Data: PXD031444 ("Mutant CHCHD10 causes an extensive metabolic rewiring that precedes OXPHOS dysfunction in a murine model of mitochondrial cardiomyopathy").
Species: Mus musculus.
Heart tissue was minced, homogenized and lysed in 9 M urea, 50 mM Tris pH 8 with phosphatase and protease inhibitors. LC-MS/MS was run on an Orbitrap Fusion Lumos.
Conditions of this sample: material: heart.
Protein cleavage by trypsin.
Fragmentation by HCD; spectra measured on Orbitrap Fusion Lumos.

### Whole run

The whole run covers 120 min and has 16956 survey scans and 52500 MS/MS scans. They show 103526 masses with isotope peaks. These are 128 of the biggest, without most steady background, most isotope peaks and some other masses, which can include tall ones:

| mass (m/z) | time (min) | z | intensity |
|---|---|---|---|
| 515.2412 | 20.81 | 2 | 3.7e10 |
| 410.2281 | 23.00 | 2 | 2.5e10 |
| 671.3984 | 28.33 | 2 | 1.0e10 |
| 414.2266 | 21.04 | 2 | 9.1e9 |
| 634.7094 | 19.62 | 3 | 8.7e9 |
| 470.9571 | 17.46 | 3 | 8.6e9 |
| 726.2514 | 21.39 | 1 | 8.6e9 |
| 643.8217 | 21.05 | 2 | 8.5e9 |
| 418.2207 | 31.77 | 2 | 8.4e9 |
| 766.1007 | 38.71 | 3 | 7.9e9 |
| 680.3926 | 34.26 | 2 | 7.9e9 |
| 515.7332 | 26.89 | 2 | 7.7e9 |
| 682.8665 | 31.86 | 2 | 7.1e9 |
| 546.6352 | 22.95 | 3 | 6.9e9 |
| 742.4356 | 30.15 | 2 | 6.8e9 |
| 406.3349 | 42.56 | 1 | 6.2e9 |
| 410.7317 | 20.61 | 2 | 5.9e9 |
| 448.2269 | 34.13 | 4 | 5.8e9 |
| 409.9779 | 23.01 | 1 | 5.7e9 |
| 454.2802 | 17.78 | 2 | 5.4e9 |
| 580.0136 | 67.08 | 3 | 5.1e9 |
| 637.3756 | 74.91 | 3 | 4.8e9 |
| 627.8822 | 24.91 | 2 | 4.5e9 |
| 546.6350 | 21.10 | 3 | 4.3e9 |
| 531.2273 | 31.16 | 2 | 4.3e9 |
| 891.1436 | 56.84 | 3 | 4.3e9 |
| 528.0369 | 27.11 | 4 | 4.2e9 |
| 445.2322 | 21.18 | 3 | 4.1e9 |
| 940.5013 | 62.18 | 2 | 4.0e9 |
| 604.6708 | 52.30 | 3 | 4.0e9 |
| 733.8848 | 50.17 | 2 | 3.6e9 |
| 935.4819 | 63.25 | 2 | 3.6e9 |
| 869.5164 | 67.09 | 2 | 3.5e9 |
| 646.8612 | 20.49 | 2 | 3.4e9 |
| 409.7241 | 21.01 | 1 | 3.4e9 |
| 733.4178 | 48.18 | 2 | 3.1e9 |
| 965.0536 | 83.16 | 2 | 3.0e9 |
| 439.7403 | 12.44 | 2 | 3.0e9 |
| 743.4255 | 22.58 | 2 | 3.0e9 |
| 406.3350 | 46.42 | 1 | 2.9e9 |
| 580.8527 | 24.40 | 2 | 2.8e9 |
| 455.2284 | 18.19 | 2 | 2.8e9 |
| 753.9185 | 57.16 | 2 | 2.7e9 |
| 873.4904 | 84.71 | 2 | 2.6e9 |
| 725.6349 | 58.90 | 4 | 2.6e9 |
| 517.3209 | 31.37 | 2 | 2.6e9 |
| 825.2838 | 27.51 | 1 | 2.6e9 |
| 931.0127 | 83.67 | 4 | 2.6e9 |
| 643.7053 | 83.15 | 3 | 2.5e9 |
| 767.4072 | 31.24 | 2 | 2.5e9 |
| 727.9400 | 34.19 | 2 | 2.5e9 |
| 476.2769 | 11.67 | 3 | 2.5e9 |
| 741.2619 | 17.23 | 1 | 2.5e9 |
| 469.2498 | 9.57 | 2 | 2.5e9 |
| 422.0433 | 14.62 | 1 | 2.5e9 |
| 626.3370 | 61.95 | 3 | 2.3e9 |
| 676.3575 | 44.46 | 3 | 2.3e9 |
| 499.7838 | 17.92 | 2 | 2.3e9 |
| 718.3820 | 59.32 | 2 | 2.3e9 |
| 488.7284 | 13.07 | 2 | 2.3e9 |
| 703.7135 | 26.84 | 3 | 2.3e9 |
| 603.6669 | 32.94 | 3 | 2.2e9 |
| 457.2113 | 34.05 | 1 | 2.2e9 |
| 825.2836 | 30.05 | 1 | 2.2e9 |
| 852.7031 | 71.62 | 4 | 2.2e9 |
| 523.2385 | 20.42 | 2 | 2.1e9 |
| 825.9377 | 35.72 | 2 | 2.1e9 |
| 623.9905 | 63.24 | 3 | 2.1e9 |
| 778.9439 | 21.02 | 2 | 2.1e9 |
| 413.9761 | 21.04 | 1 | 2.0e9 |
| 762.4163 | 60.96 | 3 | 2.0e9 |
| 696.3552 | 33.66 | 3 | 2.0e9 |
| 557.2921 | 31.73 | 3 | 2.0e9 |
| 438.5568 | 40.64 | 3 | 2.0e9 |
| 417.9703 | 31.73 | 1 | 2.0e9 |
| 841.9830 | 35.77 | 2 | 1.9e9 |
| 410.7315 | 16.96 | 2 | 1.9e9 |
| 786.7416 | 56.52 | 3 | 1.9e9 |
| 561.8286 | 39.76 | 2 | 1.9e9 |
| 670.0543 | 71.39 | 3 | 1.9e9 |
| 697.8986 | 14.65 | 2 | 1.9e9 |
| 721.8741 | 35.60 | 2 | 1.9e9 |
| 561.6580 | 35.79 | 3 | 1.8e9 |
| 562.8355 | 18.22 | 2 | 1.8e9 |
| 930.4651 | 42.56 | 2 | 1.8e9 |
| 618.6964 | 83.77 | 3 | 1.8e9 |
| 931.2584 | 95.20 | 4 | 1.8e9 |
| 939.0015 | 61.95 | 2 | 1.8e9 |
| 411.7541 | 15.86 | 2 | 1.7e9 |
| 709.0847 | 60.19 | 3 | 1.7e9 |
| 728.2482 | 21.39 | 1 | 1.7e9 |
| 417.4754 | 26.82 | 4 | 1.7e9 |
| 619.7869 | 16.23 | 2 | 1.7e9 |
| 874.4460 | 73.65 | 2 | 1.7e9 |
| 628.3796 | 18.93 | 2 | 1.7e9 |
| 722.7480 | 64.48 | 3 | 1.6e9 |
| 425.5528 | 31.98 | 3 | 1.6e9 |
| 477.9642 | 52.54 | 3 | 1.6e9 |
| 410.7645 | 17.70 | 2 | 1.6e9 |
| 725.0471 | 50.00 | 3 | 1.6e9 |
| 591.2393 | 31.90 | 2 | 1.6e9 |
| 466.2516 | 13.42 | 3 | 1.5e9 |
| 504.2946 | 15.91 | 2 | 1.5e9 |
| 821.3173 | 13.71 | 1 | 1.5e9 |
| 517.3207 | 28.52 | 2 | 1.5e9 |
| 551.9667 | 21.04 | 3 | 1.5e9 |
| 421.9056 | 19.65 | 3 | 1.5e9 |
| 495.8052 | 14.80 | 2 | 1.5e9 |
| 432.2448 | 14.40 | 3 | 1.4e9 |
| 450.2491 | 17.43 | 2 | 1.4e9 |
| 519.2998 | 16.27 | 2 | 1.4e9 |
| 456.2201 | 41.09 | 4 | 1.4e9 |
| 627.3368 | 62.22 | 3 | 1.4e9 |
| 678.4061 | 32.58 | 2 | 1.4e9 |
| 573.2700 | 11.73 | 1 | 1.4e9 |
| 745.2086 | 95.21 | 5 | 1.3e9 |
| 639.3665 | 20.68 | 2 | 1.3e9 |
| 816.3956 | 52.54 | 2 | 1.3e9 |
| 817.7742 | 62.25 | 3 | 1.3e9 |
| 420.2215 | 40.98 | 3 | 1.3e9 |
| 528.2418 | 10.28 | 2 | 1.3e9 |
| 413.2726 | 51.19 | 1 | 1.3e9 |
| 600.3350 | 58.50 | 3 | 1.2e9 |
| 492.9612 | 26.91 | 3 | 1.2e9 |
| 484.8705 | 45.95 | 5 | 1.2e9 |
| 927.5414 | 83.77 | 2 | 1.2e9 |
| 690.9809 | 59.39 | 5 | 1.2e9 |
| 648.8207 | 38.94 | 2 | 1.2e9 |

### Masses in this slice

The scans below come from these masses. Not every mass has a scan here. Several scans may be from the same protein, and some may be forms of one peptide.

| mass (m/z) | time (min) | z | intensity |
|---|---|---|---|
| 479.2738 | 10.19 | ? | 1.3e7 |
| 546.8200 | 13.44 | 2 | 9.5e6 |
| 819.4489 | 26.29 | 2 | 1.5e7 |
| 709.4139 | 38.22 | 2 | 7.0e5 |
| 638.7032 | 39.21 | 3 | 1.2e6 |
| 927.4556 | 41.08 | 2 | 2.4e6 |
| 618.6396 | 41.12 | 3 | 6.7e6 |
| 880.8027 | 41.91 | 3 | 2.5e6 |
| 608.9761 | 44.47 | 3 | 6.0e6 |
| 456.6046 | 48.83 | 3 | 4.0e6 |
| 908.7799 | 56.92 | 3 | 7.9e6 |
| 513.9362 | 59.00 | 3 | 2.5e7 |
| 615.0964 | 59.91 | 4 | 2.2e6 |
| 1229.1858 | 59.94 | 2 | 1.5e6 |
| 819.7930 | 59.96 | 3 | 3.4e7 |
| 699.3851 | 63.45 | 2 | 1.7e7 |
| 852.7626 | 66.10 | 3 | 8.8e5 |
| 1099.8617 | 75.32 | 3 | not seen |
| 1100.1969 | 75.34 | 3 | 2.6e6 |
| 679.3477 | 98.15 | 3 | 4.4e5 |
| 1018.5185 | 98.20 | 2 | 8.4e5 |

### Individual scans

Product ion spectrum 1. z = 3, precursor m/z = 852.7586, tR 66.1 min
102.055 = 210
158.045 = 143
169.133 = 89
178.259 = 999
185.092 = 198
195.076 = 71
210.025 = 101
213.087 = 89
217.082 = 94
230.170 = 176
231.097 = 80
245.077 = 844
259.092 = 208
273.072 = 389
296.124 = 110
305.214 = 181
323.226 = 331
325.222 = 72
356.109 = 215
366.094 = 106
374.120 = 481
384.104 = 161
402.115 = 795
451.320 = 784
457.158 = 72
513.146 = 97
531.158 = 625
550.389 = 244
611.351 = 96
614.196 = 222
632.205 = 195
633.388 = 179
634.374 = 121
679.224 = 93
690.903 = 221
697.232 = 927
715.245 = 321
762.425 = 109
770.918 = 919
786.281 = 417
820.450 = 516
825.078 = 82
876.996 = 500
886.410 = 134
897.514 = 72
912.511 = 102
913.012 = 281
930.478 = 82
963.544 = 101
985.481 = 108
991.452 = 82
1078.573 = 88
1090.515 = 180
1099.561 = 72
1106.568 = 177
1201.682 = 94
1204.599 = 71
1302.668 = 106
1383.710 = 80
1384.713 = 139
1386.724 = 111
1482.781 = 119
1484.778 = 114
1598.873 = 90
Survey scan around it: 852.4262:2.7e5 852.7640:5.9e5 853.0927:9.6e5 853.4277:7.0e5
Candidate sequences: unknown

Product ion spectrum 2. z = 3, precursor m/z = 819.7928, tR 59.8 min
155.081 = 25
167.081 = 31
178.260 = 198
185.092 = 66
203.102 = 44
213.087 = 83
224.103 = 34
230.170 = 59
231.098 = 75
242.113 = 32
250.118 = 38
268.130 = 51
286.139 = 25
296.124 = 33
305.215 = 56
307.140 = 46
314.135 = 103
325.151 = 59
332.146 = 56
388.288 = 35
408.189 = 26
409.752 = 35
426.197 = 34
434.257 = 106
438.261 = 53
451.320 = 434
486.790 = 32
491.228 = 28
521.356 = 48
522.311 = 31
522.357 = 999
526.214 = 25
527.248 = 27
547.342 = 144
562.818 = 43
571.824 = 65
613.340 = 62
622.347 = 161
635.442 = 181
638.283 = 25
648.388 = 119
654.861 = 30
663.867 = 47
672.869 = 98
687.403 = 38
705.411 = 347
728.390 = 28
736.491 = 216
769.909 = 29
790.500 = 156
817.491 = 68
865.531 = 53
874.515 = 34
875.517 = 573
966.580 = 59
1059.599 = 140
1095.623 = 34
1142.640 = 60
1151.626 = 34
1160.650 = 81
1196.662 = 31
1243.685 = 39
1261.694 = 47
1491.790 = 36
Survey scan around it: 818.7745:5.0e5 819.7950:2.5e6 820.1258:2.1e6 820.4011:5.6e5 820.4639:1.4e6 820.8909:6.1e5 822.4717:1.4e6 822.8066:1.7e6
Candidate sequences:
1) [TMTpro]-EITGIGPSTTTETETIAK[TMTpro] (confidence 0.99)
Protein: Vacuolar protein sorting-associated protein 26A (Vps26a, P40336)
Marked peaks: int(GP) (155.08), int(PS-18) (167.08), int(PS) (185.09), int(TT) (203.10), int(TE-18) (213.09), int(GPS-18) (224.10), int(TE) (231.10), int(GPS) (242.11), int(PST-18) (268.13), int(PST) (286.14), intact tag (305.22), int(TTE-18) (314.14), int(TTE) (332.15), b1 (434.26), y1 (451.32), y2 (522.36), b2 (547.34), y3 (635.44), b3 (648.39), b4-18 (687.40), b4 (705.41), y4 (736.49), y5 (865.53), b6 (875.52), y6 (966.58), b8 (1059.60), y7 (1095.62), b9-18 (1142.64), b9 (1160.65), y8 (1196.66), b10-18 (1243.69), b10 (1261.69), b12 (1491.79)

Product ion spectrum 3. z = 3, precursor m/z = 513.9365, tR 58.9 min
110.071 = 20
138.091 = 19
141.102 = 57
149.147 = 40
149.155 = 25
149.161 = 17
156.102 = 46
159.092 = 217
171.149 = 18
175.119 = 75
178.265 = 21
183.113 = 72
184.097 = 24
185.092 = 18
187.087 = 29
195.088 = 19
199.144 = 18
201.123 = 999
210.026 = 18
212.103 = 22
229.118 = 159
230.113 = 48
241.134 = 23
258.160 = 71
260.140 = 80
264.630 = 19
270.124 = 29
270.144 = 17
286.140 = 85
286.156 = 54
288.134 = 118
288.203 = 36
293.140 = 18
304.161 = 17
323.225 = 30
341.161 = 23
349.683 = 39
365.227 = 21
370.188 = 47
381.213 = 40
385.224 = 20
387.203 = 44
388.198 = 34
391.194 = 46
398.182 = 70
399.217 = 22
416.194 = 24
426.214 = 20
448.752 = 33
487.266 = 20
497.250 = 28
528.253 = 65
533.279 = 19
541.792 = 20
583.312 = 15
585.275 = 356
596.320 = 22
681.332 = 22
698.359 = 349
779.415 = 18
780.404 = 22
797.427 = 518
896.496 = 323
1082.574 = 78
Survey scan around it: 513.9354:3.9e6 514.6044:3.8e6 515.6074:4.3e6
Candidate sequences: unassigned

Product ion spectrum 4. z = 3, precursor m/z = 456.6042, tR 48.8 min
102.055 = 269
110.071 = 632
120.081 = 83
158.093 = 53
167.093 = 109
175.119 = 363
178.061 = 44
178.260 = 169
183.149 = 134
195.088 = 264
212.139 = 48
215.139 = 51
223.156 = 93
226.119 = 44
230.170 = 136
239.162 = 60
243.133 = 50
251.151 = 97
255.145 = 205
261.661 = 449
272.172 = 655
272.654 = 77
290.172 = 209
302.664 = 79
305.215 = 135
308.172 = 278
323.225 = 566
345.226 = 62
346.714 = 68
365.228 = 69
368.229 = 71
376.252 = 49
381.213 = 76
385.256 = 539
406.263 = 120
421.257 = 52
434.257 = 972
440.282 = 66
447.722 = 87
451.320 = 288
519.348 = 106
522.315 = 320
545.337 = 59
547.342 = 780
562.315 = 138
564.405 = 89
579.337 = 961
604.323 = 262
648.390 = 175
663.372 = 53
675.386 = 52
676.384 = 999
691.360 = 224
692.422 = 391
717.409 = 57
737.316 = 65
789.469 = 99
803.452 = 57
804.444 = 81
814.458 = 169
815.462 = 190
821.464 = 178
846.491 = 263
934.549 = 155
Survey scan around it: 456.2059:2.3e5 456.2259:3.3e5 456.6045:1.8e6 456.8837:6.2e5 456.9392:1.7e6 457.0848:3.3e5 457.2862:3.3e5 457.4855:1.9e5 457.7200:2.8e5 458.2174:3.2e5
Candidate sequences:
1) [TMTpro]-ELELGHLPR (confidence 0.99)
Protein: Ras-interacting protein 1 (Rasip1, Q3U0S6)
Marked peaks: Imm-E (102.06), Imm-H (110.07), y1-17 (158.09), int(GH-28) (167.09), y1 (175.12), int(GH) (195.09), int(LE-28) (215.14), int(HL-28) (223.16), int(LE) (243.13), int(HL) (251.15), y2-17 (255.15), y4^2 (261.66), y2 (272.17), y5^2 (290.17), intact tag (305.22), int(LGH) (308.17), y6^2 (346.71), y3-17 (368.23), y3 (385.26), a1 (406.26), int(LGHL) (421.26), b1 (434.26), a2 (519.35), y4 (522.32), b2 (547.34), y5-17 (562.32), y5 (579.34), a3 (648.39), b3 (676.38), y6 (692.42), b4 (789.47), y7-18 (803.45), y7-17 (804.44), y7 (821.46), b5 (846.49), y8 (934.55)

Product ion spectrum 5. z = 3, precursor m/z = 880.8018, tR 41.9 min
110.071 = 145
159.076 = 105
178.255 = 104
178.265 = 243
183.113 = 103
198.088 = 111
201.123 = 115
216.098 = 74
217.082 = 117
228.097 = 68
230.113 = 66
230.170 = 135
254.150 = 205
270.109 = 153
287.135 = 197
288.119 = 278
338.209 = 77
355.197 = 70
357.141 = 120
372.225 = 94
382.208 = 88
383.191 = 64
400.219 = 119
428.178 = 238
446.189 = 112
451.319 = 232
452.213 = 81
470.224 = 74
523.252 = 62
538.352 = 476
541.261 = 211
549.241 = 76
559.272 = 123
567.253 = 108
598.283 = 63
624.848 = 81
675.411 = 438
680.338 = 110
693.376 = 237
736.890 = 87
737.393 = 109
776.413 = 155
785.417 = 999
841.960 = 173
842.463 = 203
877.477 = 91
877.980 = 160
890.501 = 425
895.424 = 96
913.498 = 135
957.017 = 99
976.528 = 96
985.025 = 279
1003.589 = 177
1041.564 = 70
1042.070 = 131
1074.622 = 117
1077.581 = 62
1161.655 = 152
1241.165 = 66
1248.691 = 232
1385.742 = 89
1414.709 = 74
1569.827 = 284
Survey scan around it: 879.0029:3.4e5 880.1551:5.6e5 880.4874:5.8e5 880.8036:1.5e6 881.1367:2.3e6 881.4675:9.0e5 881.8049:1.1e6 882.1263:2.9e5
Candidate sequences:
1) LSASEALGSAALPSHSSAISQHSK[TMTpro] (confidence 0.99)
Protein: Alpha-ketoglutarate dehydrogenase component 4 (Kgd4, Q9CQX8)
Marked peaks: Imm-H (110.07), int(SA) (159.08), b2-18 (183.11), int(SQ-18) (198.09), b2 (201.12), int(SQ) (216.10), int(SE) (217.08), int(SAA) (230.11), b3-18 (254.15), int(ASE-18) (270.11), int(GSAA) (287.14), int(ASE) (288.12), y3^2 (338.21), int(AISQ) (400.22), y1 (451.32), b5-18 (470.22), y2 (538.35), b6-18 (541.26), b6 (559.27), int(PSHSSA) (567.25), y9^2 (624.85), y3 (675.41), y10^2 (693.38), y11^2 (736.89), y11^2+i (737.39), y12-18^2 (776.41), y12^2 (785.42), y13^2 (841.96), y13^2+i (842.46), y14^2 (877.48), y14^2+i (877.98), y5 (890.50), y17^2 (985.03), y6 (1003.59), y18^2 (1041.56), y18^2+i (1042.07), y7 (1074.62), y8 (1161.66), y9 (1248.69), y10 (1385.74), y12 (1569.83)

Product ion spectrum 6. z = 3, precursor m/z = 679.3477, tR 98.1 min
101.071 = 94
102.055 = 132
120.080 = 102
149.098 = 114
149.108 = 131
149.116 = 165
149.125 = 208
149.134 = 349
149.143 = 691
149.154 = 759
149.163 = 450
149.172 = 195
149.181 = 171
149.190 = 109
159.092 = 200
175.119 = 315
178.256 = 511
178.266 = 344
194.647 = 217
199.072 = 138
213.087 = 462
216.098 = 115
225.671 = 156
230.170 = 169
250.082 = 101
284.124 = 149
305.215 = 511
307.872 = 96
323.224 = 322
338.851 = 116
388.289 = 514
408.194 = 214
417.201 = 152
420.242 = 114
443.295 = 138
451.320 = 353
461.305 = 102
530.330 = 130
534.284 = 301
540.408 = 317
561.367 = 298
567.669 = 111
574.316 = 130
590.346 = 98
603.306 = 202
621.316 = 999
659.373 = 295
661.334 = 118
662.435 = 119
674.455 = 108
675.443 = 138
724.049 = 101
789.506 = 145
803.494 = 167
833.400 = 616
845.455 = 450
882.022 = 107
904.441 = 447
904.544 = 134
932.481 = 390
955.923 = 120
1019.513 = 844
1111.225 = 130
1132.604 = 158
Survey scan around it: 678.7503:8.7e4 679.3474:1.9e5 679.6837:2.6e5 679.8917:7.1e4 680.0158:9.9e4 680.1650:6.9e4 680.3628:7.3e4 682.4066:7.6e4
Candidate sequences:
1) [TMTpro]-DNSPDALSSWEELLR (confidence 0.99)
Protein: Pre-B-cell leukemia transcription factor-interacting protein 1 (Pbxip1, Q3TVI8)
Marked peaks: Imm-E (102.06), Imm-W (159.09), y1 (175.12), int(PDA) (284.12), intact tag (305.22), b1 (420.24), y4 (530.33), b2 (534.28), b3-18 (603.31), b3 (621.32), y5 (659.37), b5 (833.40), y6 (845.46), b6 (904.44), y7 (932.48), y8 (1019.51), y9 (1132.60)

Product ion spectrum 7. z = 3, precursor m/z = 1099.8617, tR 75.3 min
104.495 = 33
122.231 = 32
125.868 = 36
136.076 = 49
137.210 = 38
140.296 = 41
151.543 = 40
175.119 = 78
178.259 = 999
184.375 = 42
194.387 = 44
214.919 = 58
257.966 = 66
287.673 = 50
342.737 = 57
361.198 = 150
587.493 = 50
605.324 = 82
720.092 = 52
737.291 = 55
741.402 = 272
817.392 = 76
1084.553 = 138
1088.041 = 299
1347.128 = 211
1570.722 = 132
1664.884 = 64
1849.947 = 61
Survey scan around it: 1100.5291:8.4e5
Candidate sequences:
1) [TMTpro]-GAGDSGC[Carbamidomethyl]VDAYALC[Carbamidomethyl]DALGRPAVGVGGGEWR (confidence 0.60)
Protein: Ras-interacting protein 1 (Rasip1, Q3U0S6), if the peptide is right
Marked peaks: Imm-Y (136.08), y1 (175.12), y2 (361.20), b4 (605.32), y15^2 (741.40), y8 (817.39), y11 (1084.55), y21^2 (1088.04), y26^2 (1347.13)

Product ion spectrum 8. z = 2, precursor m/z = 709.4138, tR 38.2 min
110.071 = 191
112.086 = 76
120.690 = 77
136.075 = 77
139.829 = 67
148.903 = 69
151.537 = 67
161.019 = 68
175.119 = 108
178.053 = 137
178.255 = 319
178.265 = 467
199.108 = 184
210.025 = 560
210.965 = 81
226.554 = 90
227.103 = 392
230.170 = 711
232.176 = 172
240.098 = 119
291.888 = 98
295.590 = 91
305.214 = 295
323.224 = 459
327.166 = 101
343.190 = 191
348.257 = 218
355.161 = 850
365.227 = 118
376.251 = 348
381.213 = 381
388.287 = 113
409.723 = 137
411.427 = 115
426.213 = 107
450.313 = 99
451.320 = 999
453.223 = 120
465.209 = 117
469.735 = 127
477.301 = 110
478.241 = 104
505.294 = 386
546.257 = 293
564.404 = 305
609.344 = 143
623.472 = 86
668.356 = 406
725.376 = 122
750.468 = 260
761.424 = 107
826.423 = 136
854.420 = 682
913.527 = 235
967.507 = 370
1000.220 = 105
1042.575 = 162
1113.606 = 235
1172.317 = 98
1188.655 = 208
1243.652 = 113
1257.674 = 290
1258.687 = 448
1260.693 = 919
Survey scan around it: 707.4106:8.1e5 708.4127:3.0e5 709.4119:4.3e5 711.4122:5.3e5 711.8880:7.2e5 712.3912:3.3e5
Candidate sequences:
1) [TMTpro]-AEYGEIK[TMTpro] (confidence 0.99)
Protein: Isoform 2 of RNA-binding protein 8A (Rbm8a, Q9CWZ3-2) (or a close relative)
Marked peaks: Imm-Y (136.08), intact tag (305.21), a1 (348.26), b1 (376.25), y1 (451.32), a2 (477.30), b2 (505.29), y2 (564.40), b3 (668.36), b4 (725.38), y4 (750.47), a5 (826.42), b5 (854.42), y5 (913.53), b6 (967.51), y6 (1042.58)

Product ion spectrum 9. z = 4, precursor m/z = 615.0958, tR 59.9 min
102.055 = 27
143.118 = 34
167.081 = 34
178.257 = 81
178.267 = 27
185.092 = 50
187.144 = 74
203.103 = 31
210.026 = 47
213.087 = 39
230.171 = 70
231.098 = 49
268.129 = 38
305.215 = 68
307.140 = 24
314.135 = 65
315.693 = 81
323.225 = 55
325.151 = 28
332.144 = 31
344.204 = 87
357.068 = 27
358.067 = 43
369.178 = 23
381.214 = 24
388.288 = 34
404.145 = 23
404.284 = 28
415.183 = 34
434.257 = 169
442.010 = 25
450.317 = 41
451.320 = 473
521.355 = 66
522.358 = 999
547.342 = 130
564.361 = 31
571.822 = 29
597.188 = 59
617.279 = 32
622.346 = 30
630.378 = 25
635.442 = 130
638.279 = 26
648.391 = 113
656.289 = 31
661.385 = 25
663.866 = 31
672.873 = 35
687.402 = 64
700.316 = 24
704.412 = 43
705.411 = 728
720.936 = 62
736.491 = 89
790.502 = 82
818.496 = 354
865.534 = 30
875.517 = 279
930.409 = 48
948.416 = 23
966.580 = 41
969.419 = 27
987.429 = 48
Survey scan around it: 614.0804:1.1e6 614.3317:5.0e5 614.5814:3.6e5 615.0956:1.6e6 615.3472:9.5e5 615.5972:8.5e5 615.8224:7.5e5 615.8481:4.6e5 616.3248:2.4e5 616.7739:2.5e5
Same neutral mass as scan 2, in a different charge state and at about the same time. The peaks in common include scan 2's b4, b6, y1, y2, y3, y4, y5 and y6.
Candidate sequences:
1) [TMTpro]-EITGIGPSTTTETETIAK[TMTpro] (confidence 0.99)
Protein: Vacuolar protein sorting-associated protein 26A (Vps26a, P40336)
Marked peaks: Imm-E (102.06), int(PS-18) (167.08), int(PS) (185.09), int(TT) (203.10), int(TE-18) (213.09), int(TE) (231.10), intact tag (305.22), int(TTE-18) (314.14), int(TTE) (332.14), b1 (434.26), y1 (451.32), y2 (522.36), b2 (547.34), int(PSTTTE) (617.28), b3-18 (630.38), y3 (635.44), b3 (648.39), b4-18 (687.40), b4 (705.41), y4 (736.49), a5 (790.50), b5 (818.50), y5 (865.53), b6 (875.52), y6 (966.58)

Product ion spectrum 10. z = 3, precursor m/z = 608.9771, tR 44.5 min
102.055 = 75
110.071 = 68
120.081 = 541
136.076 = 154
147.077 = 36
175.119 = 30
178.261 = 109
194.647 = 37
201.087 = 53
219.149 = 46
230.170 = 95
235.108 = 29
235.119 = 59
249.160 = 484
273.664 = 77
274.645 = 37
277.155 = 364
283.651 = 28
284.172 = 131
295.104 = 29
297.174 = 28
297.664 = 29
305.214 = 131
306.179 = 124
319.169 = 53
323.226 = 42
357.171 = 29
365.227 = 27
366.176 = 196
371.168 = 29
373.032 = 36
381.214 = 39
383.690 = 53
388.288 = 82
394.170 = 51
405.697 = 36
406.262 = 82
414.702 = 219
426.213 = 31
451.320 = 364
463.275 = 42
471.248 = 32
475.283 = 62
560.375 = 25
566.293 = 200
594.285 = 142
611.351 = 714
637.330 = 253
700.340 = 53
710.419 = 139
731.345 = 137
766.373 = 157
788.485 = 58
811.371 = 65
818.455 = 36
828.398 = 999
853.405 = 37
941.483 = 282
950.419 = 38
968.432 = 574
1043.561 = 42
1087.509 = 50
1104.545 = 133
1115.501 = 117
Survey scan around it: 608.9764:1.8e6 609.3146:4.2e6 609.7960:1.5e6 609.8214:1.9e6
Candidate sequences:
1) [TMTpro]-TC[Carbamidomethyl]AESDFVC[Carbamidomethyl]K[TMTpro] (confidence 0.99)
Protein: Very low-density lipoprotein receptor (Vldlr, P98156)
Marked peaks: Imm-E (102.06), Imm-F (120.08), y2-17^2 (297.66), intact tag (305.21), y2^2 (306.18), b1 (406.26), y1 (451.32), b2 (566.29), y2 (611.35), b3 (637.33), y3 (710.42), b4 (766.37), b5 (853.41), b6-18 (950.42), b6 (968.43), a7 (1087.51), b7 (1115.50)

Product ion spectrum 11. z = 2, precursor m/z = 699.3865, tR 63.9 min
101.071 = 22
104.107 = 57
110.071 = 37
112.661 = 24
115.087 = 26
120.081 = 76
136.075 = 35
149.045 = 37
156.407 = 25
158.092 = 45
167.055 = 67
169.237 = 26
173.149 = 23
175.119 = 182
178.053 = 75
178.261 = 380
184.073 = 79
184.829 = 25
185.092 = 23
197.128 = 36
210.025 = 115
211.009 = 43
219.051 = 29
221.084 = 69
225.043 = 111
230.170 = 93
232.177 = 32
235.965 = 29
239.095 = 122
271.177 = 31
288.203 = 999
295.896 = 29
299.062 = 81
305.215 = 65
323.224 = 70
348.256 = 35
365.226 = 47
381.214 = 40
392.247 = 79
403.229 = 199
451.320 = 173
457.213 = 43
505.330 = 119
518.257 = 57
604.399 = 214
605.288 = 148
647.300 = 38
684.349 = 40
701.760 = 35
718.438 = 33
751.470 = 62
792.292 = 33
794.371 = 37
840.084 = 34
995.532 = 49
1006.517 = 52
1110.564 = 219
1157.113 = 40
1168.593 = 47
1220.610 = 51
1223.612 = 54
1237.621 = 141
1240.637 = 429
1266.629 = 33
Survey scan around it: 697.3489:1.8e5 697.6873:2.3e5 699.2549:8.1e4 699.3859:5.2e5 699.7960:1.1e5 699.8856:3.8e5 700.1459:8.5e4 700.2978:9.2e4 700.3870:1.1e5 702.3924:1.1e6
Candidate sequences:
1) [TMTpro]-SLVFEDDLR (confidence 0.99)
Protein: Procollagen galactosyltransferase 1 (Colgalt1, Q8K297)
Marked peaks: Imm-F (120.08), y1-17 (158.09), y1 (175.12), y2-17 (271.18), y2 (288.20), intact tag (305.22), b1 (392.25), y3 (403.23), b2 (505.33), y4 (518.26), b3 (604.40), y5 (647.30), b4 (751.47), y6 (794.37), b6 (995.53), y8 (1006.52), b7 (1110.56)

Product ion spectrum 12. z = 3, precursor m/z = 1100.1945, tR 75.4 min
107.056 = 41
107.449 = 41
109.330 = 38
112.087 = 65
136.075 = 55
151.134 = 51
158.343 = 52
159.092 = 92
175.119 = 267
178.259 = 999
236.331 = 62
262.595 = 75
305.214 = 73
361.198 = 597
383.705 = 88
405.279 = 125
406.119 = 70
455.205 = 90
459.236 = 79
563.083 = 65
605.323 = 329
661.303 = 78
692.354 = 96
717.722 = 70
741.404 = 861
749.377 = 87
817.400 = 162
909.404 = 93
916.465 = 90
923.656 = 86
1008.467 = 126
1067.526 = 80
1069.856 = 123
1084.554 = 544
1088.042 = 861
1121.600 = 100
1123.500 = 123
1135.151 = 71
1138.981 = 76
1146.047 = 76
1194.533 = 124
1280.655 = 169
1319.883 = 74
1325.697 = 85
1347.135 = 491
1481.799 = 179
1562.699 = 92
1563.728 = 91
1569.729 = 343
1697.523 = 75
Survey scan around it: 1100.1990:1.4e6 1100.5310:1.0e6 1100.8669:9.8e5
Candidate sequences:
1) [TMTpro]-GAGDSGC[Carbamidomethyl]VDAYALC[Carbamidomethyl]DALGRPAVGVGGGEWR at M+1 (confidence 0.90)
Protein: Ras-interacting protein 1 (Rasip1, Q3U0S6)
Marked peaks: Imm-R-17 (112.09), Imm-Y (136.08), Imm-W (159.09), y1 (175.12), intact tag (305.21), y2 (361.20), a2 (405.28), b4 (605.32), y6 (661.30), b5 (692.35), y15^2 (741.40), b6 (749.38), y8 (817.40), b7 (909.40), y9 (916.47), b8 (1008.47), y11-17 (1067.53), y11 (1084.55), y21^2 (1088.04), b9 (1123.50), b10 (1194.53), y13-17 (1280.66), y26^2 (1347.14), y15 (1481.80)

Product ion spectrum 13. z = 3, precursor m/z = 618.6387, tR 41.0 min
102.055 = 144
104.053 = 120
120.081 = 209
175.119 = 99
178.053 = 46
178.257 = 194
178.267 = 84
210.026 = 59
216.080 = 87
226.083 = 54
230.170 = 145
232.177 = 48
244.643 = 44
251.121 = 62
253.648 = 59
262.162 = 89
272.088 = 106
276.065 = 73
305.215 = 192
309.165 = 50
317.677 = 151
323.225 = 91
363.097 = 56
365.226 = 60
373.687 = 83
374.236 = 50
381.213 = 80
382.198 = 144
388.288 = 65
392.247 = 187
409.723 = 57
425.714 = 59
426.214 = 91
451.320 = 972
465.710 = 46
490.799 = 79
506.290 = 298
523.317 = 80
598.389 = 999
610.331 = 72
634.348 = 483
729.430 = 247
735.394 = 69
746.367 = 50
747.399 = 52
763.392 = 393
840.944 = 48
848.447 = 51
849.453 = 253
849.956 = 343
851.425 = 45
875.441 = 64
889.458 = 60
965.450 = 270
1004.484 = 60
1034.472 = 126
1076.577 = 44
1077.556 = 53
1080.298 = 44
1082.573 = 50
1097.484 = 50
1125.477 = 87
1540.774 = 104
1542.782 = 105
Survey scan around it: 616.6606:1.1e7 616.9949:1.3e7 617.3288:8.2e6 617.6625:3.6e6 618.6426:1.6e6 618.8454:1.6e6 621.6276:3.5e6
Candidate sequences:
1) [TMTpro]-SNQESDC[Carbamidomethyl]MFK[TMTpro] (confidence 0.99)
Protein: Glycerol-3-phosphate phosphatase (Pgp, Q8CHP8)
Marked peaks: Imm-E (102.06), Imm-M (104.05), Imm-F (120.08), int(DC[Carbamidomethyl]) (276.07), intact tag (305.22), int(SDC[Carbamidomethyl]) (363.10), b1 (392.25), y1 (451.32), b2 (506.29), y2 (598.39), b3 (634.35), y3 (729.43), a4 (735.39), b4-17 (746.37), b4 (763.39), y4 (889.46), b6 (965.45), y5 (1004.48), a7 (1097.48), b7 (1125.48)

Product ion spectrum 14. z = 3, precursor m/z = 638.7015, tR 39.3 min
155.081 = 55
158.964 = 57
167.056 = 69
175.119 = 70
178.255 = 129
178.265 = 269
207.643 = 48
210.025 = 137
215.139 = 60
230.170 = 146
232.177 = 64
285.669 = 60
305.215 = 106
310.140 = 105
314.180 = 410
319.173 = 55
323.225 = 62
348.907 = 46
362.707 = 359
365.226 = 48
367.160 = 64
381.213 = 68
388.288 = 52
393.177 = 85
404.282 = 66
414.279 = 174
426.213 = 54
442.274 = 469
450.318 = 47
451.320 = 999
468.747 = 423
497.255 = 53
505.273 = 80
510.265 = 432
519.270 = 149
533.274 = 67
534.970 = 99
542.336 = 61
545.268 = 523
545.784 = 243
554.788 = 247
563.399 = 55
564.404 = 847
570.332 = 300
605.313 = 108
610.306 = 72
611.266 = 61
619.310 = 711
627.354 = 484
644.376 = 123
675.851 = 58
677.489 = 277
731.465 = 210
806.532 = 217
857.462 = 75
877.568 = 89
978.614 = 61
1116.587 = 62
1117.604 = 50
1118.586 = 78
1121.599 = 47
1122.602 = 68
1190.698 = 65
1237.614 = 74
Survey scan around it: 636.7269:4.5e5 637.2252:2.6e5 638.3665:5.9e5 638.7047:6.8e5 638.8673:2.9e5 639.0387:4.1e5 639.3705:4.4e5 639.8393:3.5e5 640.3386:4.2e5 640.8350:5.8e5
Candidate sequences:
1) [TMTpro]-HQGPPDTAEIIK[TMTpro] (confidence 0.99)
Protein: Alpha-ketoglutarate dehydrogenase component 4 (Kgd4, Q9CQX8)
Marked peaks: int(GP) (155.08), b2^2 (285.67), intact tag (305.22), int(PPD) (310.14), b3^2 (314.18), b4^2 (362.71), int(GPPD) (367.16), a1 (414.28), b1 (442.27), y1 (451.32), b6^2 (468.75), b7-18^2 (510.27), b7^2 (519.27), a2 (542.34), b8-18^2 (545.78), b8^2 (554.79), y2 (564.40), b2 (570.33), b9-18^2 (610.31), int(PPDTAE) (611.27), b9^2 (619.31), b3 (627.35), y9^2 (644.38), b10^2 (675.85), y3 (677.49), y4 (806.53), y5 (877.57), y6 (978.61), y8 (1190.70), b9 (1237.61)

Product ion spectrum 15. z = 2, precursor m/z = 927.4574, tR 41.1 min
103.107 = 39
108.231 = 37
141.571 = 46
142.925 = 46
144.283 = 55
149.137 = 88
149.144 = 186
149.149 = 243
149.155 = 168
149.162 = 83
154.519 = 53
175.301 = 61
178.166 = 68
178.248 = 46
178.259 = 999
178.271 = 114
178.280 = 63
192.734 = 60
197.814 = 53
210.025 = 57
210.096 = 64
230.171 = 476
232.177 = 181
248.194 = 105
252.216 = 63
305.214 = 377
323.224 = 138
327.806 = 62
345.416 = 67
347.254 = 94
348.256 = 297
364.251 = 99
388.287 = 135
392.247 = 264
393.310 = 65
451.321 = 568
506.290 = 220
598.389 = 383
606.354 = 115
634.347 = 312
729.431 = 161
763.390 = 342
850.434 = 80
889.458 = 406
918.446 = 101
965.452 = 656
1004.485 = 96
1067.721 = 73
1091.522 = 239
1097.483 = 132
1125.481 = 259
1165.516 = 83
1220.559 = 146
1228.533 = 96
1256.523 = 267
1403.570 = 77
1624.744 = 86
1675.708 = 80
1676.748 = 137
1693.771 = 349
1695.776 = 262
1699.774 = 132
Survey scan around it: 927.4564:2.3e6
The same neutral mass as scan 13, at another charge and at about the same time. The peaks in common include that scan's b4, b6, b7, y1, y2, y3, y4 and y5.
Candidate sequences:
1) [TMTpro]-SNQESDC[Carbamidomethyl]MFK[TMTpro] (confidence 0.99)
Protein: Glycerol-3-phosphate phosphatase (Pgp, Q8CHP8)
Marked peaks: intact tag (305.21), a1 (364.25), b1 (392.25), y1 (451.32), b2 (506.29), y2 (598.39), a3 (606.35), b3 (634.35), y3 (729.43), b4 (763.39), b5 (850.43), y4 (889.46), precursor-18^2 (918.45), b6 (965.45), y5 (1004.49), y6 (1091.52), a7 (1097.48), b7 (1125.48), y7 (1220.56), a8 (1228.53), b8 (1256.52)

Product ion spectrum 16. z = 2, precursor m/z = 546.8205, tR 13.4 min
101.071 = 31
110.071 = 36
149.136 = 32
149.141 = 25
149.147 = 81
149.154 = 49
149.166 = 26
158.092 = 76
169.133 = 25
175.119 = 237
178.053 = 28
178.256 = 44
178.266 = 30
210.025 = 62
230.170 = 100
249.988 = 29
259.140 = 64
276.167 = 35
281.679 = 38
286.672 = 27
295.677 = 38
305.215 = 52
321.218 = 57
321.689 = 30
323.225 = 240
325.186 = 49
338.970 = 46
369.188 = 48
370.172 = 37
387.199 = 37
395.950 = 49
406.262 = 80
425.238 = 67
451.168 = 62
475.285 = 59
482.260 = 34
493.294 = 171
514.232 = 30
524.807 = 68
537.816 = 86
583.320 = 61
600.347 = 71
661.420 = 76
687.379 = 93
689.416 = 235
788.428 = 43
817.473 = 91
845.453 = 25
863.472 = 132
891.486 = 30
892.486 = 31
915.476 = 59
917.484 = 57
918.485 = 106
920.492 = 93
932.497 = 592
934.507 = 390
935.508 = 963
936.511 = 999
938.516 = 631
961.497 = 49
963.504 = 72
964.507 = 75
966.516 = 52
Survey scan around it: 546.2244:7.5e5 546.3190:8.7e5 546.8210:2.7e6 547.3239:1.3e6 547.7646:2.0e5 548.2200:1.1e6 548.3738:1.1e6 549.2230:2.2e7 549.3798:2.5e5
Candidate sequences:
1) [TMTpro]-TSPVQTR (confidence 0.98)
Protein: FAS-associated factor 1 (Faf1, P54731)
Marked peaks: Imm-Q (101.07), y1-17 (158.09), y1 (175.12), y2-17 (259.14), y2 (276.17), intact tag (305.22), y3-17 (387.20), b1 (406.26), b2-18 (475.29), b2 (493.29), precursor-18^2 (537.82), y5-17 (583.32), y5 (600.35), a4 (661.42), y6 (687.38), b4 (689.42), b5 (817.47)

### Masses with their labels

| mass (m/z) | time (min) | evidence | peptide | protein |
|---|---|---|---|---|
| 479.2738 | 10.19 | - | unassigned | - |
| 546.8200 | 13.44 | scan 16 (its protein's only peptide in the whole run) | [TMTpro]-TSPVQTR | Faf1 (rests on one peptide) |
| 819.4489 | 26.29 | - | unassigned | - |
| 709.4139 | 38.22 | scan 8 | [TMTpro]-AEYGEIK[TMTpro] | Rbm8a (or a close relative) |
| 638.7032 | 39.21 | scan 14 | [TMTpro]-HQGPPDTAEIIK[TMTpro] | Kgd4 |
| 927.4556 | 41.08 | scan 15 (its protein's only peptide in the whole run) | [TMTpro]-SNQESDC[Carbamidomethyl]MFK[TMTpro] | Pgp (rests on one peptide) |
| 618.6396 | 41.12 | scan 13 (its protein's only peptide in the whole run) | [TMTpro]-SNQESDC[Carbamidomethyl]MFK[TMTpro] | Pgp (rests on one peptide) |
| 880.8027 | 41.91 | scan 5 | LSASEALGSAALPSHSSAISQHSK[TMTpro] | Kgd4 |
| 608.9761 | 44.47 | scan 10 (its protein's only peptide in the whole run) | [TMTpro]-TC[Carbamidomethyl]AESDFVC[Carbamidomethyl]K[TMTpro] | Vldlr (rests on one peptide) |
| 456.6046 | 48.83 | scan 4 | [TMTpro]-ELELGHLPR | Rasip1 |
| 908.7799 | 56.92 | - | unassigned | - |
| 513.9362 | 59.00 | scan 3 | unassigned | - |
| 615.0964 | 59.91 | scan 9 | [TMTpro]-EITGIGPSTTTETETIAK[TMTpro] | Vps26a |
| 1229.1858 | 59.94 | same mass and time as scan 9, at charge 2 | [TMTpro]-EITGIGPSTTTETETIAK[TMTpro] | Vps26a |
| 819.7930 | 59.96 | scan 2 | [TMTpro]-EITGIGPSTTTETETIAK[TMTpro] | Vps26a |
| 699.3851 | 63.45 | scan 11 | [TMTpro]-SLVFEDDLR | Colgalt1 |
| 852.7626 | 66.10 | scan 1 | unassigned | - |
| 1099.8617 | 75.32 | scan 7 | [TMTpro]-GAGDSGC[Carbamidomethyl]VDAYALC[Carbamidomethyl]DALGRPAVGVGGGEWR (uncertain) | Rasip1, if the peptide is right |
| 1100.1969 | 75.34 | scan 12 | [TMTpro]-GAGDSGC[Carbamidomethyl]VDAYALC[Carbamidomethyl]DALGRPAVGVGGGEWR at M+1 | Rasip1 |
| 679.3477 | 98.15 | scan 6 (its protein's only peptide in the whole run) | [TMTpro]-DNSPDALSSWEELLR | Pbxip1 (rests on one peptide) |
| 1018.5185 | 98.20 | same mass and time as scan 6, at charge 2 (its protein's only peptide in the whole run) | [TMTpro]-DNSPDALSSWEELLR | Pbxip1 (rests on one peptide) |

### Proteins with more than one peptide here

- Scans 4 and 12: 2 peptides of Ras-interacting protein 1 (Rasip1, Q3U0S6). These scans cover residues 187-216 and 583-591 of its 961 residues. Scan 7 may belong here too.
- Scans 5 and 14: 2 peptides of Alpha-ketoglutarate dehydrogenase component 4 (Kgd4, Q9CQX8). These scans cover residues 33-56 and 66-77 of its 102 residues.